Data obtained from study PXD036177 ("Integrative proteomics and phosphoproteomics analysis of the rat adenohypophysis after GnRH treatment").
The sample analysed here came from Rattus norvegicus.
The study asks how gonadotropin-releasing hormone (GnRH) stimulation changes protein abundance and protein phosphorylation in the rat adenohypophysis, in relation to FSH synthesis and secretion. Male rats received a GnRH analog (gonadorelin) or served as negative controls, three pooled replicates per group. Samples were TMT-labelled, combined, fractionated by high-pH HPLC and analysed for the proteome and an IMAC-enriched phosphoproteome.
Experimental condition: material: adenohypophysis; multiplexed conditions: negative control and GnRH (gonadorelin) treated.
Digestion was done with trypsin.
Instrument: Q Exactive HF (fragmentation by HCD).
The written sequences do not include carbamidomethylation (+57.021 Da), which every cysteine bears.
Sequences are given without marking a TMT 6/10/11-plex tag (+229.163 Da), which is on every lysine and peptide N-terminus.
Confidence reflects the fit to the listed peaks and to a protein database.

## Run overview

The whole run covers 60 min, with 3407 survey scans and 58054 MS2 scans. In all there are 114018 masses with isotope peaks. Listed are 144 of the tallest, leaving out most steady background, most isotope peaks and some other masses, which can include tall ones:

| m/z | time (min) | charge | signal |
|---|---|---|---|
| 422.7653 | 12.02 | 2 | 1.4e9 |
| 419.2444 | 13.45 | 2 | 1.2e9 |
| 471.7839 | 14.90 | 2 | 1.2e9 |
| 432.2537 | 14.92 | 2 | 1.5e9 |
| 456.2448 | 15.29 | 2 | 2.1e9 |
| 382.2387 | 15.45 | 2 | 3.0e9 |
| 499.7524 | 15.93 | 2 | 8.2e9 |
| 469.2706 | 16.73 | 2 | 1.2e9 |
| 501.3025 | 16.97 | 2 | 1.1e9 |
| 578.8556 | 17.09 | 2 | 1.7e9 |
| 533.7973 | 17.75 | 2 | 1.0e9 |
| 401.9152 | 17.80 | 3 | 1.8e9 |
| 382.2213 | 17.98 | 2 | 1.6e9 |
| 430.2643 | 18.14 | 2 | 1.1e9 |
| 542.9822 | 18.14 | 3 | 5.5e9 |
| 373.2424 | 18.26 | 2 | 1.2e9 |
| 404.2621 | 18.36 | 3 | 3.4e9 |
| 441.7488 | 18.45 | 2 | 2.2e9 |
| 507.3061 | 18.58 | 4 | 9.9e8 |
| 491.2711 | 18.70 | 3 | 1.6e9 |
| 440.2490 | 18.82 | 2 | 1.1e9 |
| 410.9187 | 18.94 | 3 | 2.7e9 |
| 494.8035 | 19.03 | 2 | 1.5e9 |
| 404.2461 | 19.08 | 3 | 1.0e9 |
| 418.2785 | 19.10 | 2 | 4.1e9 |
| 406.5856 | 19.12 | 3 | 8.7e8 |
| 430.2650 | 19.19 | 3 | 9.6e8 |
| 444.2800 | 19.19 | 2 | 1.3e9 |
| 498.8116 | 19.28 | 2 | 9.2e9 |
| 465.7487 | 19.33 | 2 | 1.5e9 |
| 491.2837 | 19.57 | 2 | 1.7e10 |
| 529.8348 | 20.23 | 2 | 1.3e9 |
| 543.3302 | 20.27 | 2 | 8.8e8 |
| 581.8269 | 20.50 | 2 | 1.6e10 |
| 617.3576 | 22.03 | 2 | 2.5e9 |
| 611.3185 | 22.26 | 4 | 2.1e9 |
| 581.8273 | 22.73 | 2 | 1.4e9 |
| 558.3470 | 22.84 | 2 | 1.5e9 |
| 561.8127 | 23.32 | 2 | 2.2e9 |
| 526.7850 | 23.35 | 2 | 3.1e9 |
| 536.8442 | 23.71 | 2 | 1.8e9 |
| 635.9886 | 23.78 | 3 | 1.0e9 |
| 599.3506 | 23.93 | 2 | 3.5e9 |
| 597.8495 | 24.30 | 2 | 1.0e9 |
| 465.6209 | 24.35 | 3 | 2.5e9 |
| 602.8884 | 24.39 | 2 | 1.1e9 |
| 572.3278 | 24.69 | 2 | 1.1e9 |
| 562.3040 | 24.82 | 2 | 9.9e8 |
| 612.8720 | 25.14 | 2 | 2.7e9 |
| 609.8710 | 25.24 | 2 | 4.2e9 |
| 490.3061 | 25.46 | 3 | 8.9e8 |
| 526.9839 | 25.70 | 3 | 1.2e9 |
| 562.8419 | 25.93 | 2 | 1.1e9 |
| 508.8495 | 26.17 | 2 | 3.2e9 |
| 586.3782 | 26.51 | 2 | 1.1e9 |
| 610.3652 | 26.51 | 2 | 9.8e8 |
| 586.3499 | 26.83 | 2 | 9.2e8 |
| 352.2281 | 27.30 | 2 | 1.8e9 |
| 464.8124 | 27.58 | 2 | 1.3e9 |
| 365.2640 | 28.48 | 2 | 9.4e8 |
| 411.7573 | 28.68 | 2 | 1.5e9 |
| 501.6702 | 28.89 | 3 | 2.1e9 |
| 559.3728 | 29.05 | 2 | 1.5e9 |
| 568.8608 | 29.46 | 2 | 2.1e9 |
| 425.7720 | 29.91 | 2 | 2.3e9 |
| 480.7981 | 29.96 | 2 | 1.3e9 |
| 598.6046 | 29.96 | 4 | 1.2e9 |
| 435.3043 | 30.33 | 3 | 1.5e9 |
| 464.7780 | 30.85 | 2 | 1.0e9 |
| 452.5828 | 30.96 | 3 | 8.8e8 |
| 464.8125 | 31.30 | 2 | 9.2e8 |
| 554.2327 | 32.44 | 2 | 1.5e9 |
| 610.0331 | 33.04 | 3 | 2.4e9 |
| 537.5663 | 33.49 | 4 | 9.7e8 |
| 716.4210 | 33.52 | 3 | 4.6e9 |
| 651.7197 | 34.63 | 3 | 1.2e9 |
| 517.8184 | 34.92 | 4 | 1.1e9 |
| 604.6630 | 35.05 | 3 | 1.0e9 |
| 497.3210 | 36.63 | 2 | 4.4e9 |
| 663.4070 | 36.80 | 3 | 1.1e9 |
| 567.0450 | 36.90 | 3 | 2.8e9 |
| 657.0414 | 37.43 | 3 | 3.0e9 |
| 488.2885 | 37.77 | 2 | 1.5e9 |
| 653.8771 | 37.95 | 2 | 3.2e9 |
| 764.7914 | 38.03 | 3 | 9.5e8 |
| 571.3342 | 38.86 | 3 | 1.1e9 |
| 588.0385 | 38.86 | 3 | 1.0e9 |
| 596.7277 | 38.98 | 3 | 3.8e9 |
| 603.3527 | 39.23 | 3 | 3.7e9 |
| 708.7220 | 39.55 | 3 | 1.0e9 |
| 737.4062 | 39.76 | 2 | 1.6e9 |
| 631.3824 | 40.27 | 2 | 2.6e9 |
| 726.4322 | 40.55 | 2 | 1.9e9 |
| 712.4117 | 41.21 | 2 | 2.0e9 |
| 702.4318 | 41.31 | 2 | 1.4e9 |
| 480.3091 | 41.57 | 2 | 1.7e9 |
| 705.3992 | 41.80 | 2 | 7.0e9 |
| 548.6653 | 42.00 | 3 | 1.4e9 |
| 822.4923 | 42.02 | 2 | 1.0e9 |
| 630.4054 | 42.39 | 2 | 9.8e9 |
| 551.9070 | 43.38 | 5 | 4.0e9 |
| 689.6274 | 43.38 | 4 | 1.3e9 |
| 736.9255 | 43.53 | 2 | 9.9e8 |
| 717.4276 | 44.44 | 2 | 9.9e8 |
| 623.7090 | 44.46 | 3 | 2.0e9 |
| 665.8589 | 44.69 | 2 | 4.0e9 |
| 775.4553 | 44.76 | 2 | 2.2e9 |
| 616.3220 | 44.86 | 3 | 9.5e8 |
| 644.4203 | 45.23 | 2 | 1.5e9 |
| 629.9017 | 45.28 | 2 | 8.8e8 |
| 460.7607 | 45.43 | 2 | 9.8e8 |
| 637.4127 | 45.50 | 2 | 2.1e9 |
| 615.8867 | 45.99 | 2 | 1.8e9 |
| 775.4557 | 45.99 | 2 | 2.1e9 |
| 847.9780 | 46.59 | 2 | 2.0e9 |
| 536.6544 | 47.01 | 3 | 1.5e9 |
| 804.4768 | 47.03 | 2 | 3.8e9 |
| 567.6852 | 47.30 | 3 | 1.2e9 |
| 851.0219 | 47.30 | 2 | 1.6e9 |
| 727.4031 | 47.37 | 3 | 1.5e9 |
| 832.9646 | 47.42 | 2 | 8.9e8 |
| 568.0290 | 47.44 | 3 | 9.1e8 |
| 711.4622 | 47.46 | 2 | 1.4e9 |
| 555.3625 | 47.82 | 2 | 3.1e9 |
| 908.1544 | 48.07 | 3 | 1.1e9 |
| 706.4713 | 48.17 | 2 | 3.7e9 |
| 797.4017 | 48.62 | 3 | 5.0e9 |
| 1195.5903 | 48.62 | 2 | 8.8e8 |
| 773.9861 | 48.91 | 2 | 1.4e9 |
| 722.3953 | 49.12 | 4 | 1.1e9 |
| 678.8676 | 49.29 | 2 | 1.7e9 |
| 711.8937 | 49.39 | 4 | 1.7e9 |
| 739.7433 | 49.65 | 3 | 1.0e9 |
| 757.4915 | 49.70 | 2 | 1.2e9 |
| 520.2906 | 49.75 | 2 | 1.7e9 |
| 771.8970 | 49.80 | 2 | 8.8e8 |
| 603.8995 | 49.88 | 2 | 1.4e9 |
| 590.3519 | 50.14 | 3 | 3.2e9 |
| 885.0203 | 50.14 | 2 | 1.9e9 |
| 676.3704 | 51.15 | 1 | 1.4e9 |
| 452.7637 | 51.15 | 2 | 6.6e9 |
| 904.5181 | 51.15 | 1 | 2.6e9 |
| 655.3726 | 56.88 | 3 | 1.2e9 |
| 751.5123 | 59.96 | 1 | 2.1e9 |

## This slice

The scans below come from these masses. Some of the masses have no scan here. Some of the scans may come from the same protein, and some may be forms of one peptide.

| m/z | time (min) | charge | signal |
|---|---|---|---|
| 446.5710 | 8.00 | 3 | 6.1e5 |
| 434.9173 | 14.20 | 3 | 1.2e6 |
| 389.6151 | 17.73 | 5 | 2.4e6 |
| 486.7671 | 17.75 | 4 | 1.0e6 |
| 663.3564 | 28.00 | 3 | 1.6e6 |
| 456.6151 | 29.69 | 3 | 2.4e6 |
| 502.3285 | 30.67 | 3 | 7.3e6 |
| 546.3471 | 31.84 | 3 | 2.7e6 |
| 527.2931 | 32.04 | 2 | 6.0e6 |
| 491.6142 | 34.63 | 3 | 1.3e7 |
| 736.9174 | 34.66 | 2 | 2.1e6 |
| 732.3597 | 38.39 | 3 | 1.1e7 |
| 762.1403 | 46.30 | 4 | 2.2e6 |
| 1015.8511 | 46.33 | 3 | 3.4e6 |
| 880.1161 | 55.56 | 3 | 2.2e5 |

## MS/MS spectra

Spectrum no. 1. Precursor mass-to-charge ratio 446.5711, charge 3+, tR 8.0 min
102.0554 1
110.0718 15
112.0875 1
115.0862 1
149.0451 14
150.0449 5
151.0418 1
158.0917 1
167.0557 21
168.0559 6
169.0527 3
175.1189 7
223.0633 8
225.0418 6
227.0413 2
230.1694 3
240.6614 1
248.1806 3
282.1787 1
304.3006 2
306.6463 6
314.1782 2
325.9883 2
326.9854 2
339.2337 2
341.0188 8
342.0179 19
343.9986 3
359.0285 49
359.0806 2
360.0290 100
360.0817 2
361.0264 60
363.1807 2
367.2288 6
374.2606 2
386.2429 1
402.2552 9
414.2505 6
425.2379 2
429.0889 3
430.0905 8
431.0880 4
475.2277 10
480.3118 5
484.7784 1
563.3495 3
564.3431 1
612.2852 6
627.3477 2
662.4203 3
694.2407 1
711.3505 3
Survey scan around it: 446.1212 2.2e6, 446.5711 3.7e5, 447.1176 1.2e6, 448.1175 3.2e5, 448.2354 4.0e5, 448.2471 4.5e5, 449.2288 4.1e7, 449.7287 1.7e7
Assignments:
- y1, 175.1189
- y4, 475.2277
- y5, 612.2852
- y5^2, 306.6463
- y6, 711.3505
- b1, 367.2288
- b2, 480.3118
- b2^2, 240.6614
- b3, 627.3477
- b3^2, 314.1782
- y1-17, 158.0917
- b3-64, 563.3495
- b4-64, 662.4203
- a1, 339.2337
- prec-64^3, 425.2379
- immonium E, 102.0554
- immonium H, 110.0718
- immonium R-17, 112.0875
- intact tag, 230.1694
Ranking:
#1 HLM[Oxidation]VHGNER | medium, 75%

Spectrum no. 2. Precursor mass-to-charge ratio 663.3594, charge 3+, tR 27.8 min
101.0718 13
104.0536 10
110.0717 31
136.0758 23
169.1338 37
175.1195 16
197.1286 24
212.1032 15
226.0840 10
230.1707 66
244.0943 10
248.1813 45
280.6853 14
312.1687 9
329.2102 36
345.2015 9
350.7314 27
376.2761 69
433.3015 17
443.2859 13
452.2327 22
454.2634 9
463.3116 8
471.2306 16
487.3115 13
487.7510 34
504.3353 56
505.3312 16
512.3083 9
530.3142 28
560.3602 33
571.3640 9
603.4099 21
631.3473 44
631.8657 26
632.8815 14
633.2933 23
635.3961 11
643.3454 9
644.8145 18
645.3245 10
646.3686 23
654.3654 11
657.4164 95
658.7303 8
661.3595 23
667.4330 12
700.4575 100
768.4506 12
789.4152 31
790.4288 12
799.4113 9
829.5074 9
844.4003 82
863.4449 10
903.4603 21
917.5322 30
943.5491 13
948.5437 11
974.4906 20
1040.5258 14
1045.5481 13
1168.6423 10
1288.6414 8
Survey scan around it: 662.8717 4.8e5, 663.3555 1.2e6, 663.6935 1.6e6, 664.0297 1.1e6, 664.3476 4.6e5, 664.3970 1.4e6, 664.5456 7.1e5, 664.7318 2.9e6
Assignments:
- y1, 376.2761
- y2, 504.3353
- y3, 603.4099
- y4, 700.4575
- y4^2, 350.7314
- y5, 829.5074
- y6, 943.5491
- b2, 443.2859
- b3, 530.3142
- b4, 661.3595
- b5, 789.4152
- b6, 903.4603
- b7, 974.4906
- b8, 1045.5481
- y2-17, 487.3115
- b3-18, 512.3083
- b4-18, 643.3454
- immonium Q, 101.0718
- immonium M, 104.0536
- intact tag, 230.1707
Ranking:
#1 NVSMQNAANEPVQK | high, 99%

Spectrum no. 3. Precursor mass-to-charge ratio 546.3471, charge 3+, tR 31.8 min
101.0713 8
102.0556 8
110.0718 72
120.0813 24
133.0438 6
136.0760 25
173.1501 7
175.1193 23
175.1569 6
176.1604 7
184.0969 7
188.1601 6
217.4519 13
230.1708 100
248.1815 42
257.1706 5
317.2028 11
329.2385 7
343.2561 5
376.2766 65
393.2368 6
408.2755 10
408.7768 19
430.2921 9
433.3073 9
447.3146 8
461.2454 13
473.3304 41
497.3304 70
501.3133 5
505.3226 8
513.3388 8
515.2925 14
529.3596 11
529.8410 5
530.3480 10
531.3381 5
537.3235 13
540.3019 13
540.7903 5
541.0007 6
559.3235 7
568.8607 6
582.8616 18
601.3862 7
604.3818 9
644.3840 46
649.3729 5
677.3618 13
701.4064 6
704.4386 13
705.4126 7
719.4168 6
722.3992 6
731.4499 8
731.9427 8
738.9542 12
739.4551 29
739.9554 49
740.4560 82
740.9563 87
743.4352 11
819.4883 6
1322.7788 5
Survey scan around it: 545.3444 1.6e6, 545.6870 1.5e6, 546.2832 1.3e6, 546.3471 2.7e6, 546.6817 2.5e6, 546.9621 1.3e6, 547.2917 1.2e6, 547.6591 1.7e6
Assignments:
- y1, 376.2766
- y2, 473.3304
- y4^2, 497.3304
- y6^2, 604.3818
- b1, 317.2028
- b2, 430.2921
- b3, 529.3596
- b4, 644.3840
- b6^2, 582.8616
- immonium Y, 136.0760
- intact tag, 230.1708
Ranking:
#1 SIVN[Deamidated]YKPK | high, 99%

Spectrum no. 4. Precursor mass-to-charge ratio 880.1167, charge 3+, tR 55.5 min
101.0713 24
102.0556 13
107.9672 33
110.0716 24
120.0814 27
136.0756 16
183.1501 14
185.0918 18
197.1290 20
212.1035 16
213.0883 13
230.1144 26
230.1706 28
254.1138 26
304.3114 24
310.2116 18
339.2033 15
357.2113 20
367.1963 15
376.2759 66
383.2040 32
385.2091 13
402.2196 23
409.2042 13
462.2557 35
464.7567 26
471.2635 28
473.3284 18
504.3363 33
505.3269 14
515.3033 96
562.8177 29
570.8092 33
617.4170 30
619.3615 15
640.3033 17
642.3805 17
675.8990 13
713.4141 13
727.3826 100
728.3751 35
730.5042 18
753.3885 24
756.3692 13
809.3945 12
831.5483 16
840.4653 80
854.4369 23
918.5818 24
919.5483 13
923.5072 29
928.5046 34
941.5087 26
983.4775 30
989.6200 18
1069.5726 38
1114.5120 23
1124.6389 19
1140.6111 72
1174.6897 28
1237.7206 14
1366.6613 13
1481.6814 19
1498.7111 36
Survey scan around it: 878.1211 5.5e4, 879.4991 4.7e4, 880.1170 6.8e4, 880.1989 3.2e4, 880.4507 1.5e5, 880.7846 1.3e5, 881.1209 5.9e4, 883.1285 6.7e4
Assignments:
- y3, 383.2040
- y5, 640.3033
- y6, 753.3885
- y7, 854.4369
- y8, 983.4775
- y9, 1114.5120
- y13, 1498.7111
- b2, 402.2196
- b3, 515.3033
- b5, 727.3826
- b6, 840.4653
- b7, 941.5087
- b8, 1069.5726
- b9, 1140.6111
- y13-17, 1481.6814
- b7-18, 923.5072
- int. PS, 185.0918
- int. TQ-18, 212.1035
- int. PD, 213.0883
- int. TQ, 230.1144
- int. PSSL, 385.2091
- immonium Q, 101.0713
- immonium E, 102.0556
- immonium H, 110.0716
- intact tag, 230.1706
Ranking:
#1 GDIPDLTQAPSSLMETLEQHLN | high, 99%

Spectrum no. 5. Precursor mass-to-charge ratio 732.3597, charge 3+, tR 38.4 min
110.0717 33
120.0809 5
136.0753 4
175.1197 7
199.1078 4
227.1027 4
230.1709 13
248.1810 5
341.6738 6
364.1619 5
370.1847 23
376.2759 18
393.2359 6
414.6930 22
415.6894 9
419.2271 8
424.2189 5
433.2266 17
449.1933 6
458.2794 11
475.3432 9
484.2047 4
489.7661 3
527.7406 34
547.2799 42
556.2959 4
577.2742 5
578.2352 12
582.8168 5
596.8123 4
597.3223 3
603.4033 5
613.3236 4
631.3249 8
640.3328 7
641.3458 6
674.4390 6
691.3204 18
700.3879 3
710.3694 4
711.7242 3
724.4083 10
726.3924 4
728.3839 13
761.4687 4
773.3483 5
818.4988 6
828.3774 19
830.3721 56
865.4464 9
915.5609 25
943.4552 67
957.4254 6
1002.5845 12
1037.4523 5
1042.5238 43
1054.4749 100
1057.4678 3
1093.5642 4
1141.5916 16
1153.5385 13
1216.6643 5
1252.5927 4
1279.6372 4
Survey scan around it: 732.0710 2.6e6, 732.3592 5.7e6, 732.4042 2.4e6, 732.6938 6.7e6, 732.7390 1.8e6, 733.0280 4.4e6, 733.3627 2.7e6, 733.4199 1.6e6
Assignments:
- y1, 175.1197
- y3, 449.1933
- y4, 578.2352
- y5, 691.3204
- y6, 828.3774
- y6^2, 414.6930
- y7, 957.4254
- y8, 1054.4749
- y8^2, 527.7406
- y9, 1153.5385
- y9^2, 577.2742
- b1, 393.2359
- b2, 556.2959
- b3, 613.3236
- b4, 773.3483
- b5, 830.3721
- b6, 943.4552
- b7, 1042.5238
- b8, 1141.5916
- y8-17, 1037.4523
- int. PE-28, 199.1078
- int. PE, 227.1027
- int. PEH, 364.1619
- immonium H, 110.0717
- immonium Y, 136.0753
- intact tag, 230.1709
Ranking:
#1 YYGCGLVVPEHLENCR | high, 99%
Probably co-isolated: TYFSHIDVSPGSAQVK/3 at m/z 732.07, with y1 376.2759, y2 475.3432, y3 603.4033, b3 641.3458, y4 674.4390, b4 728.3839, y5 761.4687, y6 818.4988, b5 865.4464, y8 1002.5845

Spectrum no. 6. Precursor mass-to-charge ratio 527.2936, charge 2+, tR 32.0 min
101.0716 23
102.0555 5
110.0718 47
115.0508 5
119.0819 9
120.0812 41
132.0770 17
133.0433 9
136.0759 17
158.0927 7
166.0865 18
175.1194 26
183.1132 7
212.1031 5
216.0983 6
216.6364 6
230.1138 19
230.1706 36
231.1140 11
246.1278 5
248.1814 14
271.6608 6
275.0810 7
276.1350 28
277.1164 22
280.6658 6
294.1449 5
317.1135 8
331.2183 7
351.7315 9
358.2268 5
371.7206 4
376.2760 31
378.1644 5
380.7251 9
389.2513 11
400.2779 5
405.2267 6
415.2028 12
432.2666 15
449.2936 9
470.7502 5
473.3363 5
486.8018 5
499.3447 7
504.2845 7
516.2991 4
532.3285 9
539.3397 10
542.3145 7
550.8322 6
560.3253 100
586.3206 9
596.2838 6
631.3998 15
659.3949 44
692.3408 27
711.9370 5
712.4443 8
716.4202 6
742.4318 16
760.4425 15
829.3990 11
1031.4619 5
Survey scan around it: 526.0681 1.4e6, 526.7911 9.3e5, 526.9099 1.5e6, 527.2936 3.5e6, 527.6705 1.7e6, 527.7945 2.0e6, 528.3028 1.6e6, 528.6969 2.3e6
Assignments:
- y1, 166.0865
- y2, 294.1449
- b1, 331.2183
- b2, 432.2666
- b3, 560.3253
- b4, 659.3949
- b5, 760.4425
- y2-18, 276.1350
- y2-17, 277.1164
- y3-17, 378.1644
- b3-18, 542.3145
- b5-18, 742.4318
- a3, 532.3285
- a4, 631.3998
- immonium Q, 101.0716
- immonium F, 120.0812
- intact tag, 230.1706
Ranking:
#1 TTQVTQF | high, 99%

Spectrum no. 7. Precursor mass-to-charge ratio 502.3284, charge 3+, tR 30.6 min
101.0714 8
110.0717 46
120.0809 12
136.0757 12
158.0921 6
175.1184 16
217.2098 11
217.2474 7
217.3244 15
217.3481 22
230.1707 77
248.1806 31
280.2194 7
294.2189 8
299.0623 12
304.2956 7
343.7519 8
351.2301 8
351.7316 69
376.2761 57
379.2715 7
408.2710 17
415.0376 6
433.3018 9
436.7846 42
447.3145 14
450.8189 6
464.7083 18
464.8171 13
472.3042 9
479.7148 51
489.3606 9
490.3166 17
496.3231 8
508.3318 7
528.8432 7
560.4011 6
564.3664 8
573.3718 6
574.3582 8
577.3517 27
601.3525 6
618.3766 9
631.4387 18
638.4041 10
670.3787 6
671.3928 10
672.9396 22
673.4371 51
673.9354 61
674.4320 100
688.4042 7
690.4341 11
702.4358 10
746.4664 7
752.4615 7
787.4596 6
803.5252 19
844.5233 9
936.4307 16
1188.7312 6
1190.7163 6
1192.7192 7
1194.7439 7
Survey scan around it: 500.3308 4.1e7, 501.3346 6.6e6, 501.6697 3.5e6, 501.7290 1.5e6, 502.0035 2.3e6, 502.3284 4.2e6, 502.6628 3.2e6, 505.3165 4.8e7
Assignments:
- y1, 376.2761
- y2, 490.3166
- y3, 577.3517
- y4, 690.4341
- y5, 803.5252
- b1^2, 294.2189
- b2^2, 351.7316
- b3^2, 408.2710
- b4^2, 464.8171
- b5^2, 508.3318
- prec-18^3, 496.3231
- intact tag, 230.1707
Ranking:
#1 KDLLSNK | high, 99%

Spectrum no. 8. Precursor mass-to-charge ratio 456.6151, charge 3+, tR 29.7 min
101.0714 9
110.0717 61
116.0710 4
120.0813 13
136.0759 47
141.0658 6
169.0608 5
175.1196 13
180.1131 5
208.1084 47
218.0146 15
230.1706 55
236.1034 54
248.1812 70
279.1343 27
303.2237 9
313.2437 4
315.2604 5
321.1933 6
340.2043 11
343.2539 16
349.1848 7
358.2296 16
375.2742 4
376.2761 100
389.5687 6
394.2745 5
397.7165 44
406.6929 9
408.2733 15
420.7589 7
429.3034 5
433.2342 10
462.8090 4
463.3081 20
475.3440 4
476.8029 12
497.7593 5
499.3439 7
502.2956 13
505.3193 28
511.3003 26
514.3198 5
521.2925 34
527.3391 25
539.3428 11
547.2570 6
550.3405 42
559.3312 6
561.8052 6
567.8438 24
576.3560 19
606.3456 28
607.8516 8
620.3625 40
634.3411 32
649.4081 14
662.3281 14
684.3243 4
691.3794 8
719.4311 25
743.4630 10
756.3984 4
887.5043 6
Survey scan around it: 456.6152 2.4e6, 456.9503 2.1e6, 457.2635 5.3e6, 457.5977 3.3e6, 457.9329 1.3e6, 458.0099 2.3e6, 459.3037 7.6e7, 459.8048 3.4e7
Assignments:
- y1, 376.2761
- y2, 463.3081
- y3, 550.3405
- y4, 649.4081
- b1, 358.2296
- b2, 521.2925
- b3, 620.3625
- b4, 719.4311
- immonium Q, 101.0714
- immonium Y, 136.0759
- intact tag, 230.1706
Ranking:
#1 QYVVVSSK | high, 99%

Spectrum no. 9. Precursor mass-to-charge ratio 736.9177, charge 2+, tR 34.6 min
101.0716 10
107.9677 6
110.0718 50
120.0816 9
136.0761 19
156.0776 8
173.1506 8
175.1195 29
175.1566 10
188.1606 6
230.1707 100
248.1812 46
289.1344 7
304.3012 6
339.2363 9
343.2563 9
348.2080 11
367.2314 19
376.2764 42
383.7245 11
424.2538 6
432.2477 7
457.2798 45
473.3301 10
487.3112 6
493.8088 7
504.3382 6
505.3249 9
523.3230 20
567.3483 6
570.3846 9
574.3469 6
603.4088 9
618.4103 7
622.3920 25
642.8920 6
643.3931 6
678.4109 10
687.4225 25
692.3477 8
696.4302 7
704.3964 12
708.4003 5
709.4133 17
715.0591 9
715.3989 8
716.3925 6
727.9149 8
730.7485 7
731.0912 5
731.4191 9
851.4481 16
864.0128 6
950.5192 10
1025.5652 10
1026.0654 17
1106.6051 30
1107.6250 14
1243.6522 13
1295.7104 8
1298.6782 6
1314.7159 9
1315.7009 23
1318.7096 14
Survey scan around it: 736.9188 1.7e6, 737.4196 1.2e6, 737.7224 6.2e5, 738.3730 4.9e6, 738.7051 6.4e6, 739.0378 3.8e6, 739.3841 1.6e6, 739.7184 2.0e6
Assignments:
- y1, 175.1195
- y7, 851.4481
- y8, 950.5192
- y10, 1106.6051
- b1, 367.2314
- b2, 424.2538
- b3, 523.3230
- b4, 622.3920
- y2-17, 289.1344
- b8-18^2, 493.8088
- a1, 339.2363
- prec-18^2, 727.9149
- immonium H, 110.0718
- immonium Y, 136.0761
- intact tag, 230.1707
Ranking:
#1 HGVVPLATYMR | high, 99%

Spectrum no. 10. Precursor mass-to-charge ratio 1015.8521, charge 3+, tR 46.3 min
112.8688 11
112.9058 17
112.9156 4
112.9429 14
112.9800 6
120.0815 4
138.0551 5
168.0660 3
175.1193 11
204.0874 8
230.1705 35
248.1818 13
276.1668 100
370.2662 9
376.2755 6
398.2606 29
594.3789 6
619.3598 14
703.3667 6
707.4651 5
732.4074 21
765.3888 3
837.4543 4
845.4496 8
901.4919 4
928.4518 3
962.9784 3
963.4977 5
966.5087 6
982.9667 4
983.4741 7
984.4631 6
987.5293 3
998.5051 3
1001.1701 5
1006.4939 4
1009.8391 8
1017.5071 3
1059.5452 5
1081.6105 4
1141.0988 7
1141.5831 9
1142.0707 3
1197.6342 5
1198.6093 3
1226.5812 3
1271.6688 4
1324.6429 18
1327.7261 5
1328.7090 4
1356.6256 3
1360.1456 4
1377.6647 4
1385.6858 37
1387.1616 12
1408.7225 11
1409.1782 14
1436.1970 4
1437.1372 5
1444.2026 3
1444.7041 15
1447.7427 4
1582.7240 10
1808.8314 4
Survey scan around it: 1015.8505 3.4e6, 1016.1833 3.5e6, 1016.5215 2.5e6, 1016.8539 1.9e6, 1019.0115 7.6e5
Assignments:
- y1, 175.1193
- y2, 276.1668
- y6, 765.3888
- y7, 928.4518
- y10, 1356.6256
- y12, 1582.7240
- y14, 1808.8314
- y15^2, 982.9667
- y20^2, 1226.5812
- y22^2, 1324.6429
- b2, 398.2606
- b4, 594.3789
- b5, 707.4651
- b9, 1081.6105
- b10^2, 619.3598
- b12^2, 732.4074
- b14^2, 845.4496
- b16^2, 966.5087
- b17^2, 1059.5452
- b22^2, 1385.6858
- a2, 370.2662
- prec-18^3, 1009.8391
- immonium F, 120.0815
- intact tag, 230.1705
- y15^2 M+1, 983.4741
Ranking:
#1 PAPVLGSTERPEPENQWYLFNDTR | high, 99%

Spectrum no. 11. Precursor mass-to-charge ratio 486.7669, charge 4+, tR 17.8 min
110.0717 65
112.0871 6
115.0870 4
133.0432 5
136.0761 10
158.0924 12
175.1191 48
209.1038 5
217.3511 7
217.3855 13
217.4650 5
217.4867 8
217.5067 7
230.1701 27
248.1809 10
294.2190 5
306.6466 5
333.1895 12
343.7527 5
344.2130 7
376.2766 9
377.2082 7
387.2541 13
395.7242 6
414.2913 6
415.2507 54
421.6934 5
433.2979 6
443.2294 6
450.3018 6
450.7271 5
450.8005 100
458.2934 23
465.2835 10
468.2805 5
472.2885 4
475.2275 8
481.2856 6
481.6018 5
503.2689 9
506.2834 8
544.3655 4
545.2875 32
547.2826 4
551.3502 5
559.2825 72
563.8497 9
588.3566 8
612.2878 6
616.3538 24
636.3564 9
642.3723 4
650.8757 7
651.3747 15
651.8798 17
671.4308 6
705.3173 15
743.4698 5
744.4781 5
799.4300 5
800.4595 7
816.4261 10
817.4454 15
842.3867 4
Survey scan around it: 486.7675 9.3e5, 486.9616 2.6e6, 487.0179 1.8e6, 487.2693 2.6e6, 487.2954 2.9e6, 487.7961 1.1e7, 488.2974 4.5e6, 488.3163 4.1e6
Assignments:
- y1, 175.1191
- y4, 475.2275
- y5, 612.2878
- y5^2, 306.6466
- y7, 842.3867
- b2, 414.2913
- y1-17, 158.0924
- immonium H, 110.0717
- immonium R-17, 112.0871
- intact tag, 230.1701
Ranking:
#1 ALVTTHHLMVHGNER | fairly high, 90%

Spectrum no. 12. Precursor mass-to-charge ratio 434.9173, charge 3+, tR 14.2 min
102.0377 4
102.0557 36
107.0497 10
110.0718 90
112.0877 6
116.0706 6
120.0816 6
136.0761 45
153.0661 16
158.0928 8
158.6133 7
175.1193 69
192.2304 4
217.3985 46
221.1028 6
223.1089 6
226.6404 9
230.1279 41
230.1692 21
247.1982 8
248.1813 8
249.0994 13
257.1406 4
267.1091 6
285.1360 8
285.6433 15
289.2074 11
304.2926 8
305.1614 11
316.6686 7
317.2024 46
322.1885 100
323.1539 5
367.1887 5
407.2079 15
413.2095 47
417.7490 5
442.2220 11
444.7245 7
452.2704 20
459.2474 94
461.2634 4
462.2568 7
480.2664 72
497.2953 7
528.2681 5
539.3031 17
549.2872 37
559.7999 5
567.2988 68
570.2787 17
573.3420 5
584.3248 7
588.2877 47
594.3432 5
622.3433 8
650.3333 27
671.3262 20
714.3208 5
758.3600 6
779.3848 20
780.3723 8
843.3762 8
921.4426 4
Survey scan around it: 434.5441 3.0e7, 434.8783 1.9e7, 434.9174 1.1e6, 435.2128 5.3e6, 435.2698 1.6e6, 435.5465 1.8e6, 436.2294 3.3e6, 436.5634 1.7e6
Assignments: no assignments
Ranking: no peptide assigned

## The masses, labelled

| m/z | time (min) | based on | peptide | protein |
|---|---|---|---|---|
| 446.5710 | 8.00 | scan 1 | HLM[Oxidation]VHGNER (uncertain) | Snap91, if the peptide is right |
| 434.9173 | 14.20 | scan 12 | unknown | - |
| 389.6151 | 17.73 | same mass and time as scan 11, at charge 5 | ALVTTHHLMVHGNER | Snap91 |
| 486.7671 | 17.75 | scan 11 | ALVTTHHLMVHGNER | Snap91 |
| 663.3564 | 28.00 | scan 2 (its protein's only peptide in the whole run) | NVSMQNAANEPVQK | Vps13d (rests on one peptide) |
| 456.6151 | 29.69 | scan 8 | QYVVVSSK | Rock1 |
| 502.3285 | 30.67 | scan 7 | KDLLSNK | Sh3kbp1 |
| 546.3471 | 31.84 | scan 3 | SIVN[Deamidated]YKPK | Actn1 |
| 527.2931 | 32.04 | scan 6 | TTQVTQF | Dhx36 |
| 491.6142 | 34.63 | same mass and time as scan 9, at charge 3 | HGVVPLATYMR | Large ribosomal subunit protein eL21 (D4A7B4) |
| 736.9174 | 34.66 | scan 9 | HGVVPLATYMR | Large ribosomal subunit protein eL21 (D4A7B4) |
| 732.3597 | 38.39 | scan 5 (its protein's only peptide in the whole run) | YYGCGLVVPEHLENCR | As3mt (rests on one peptide) |
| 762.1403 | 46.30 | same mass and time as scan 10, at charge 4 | PAPVLGSTERPEPENQWYLFNDTR | Usp35 |
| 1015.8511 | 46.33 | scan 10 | PAPVLGSTERPEPENQWYLFNDTR | Usp35 |
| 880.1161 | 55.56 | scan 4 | GDIPDLTQAPSSLMETLEQHLN | Snap91 |

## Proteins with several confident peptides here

- Scans 4 and 11: 2 peptides of Clathrin coat assembly protein AP180 (Snap91, Q05140). These scans cover residues 78-92 and 262-283 of its 915 residues. Scan 1 may belong here too.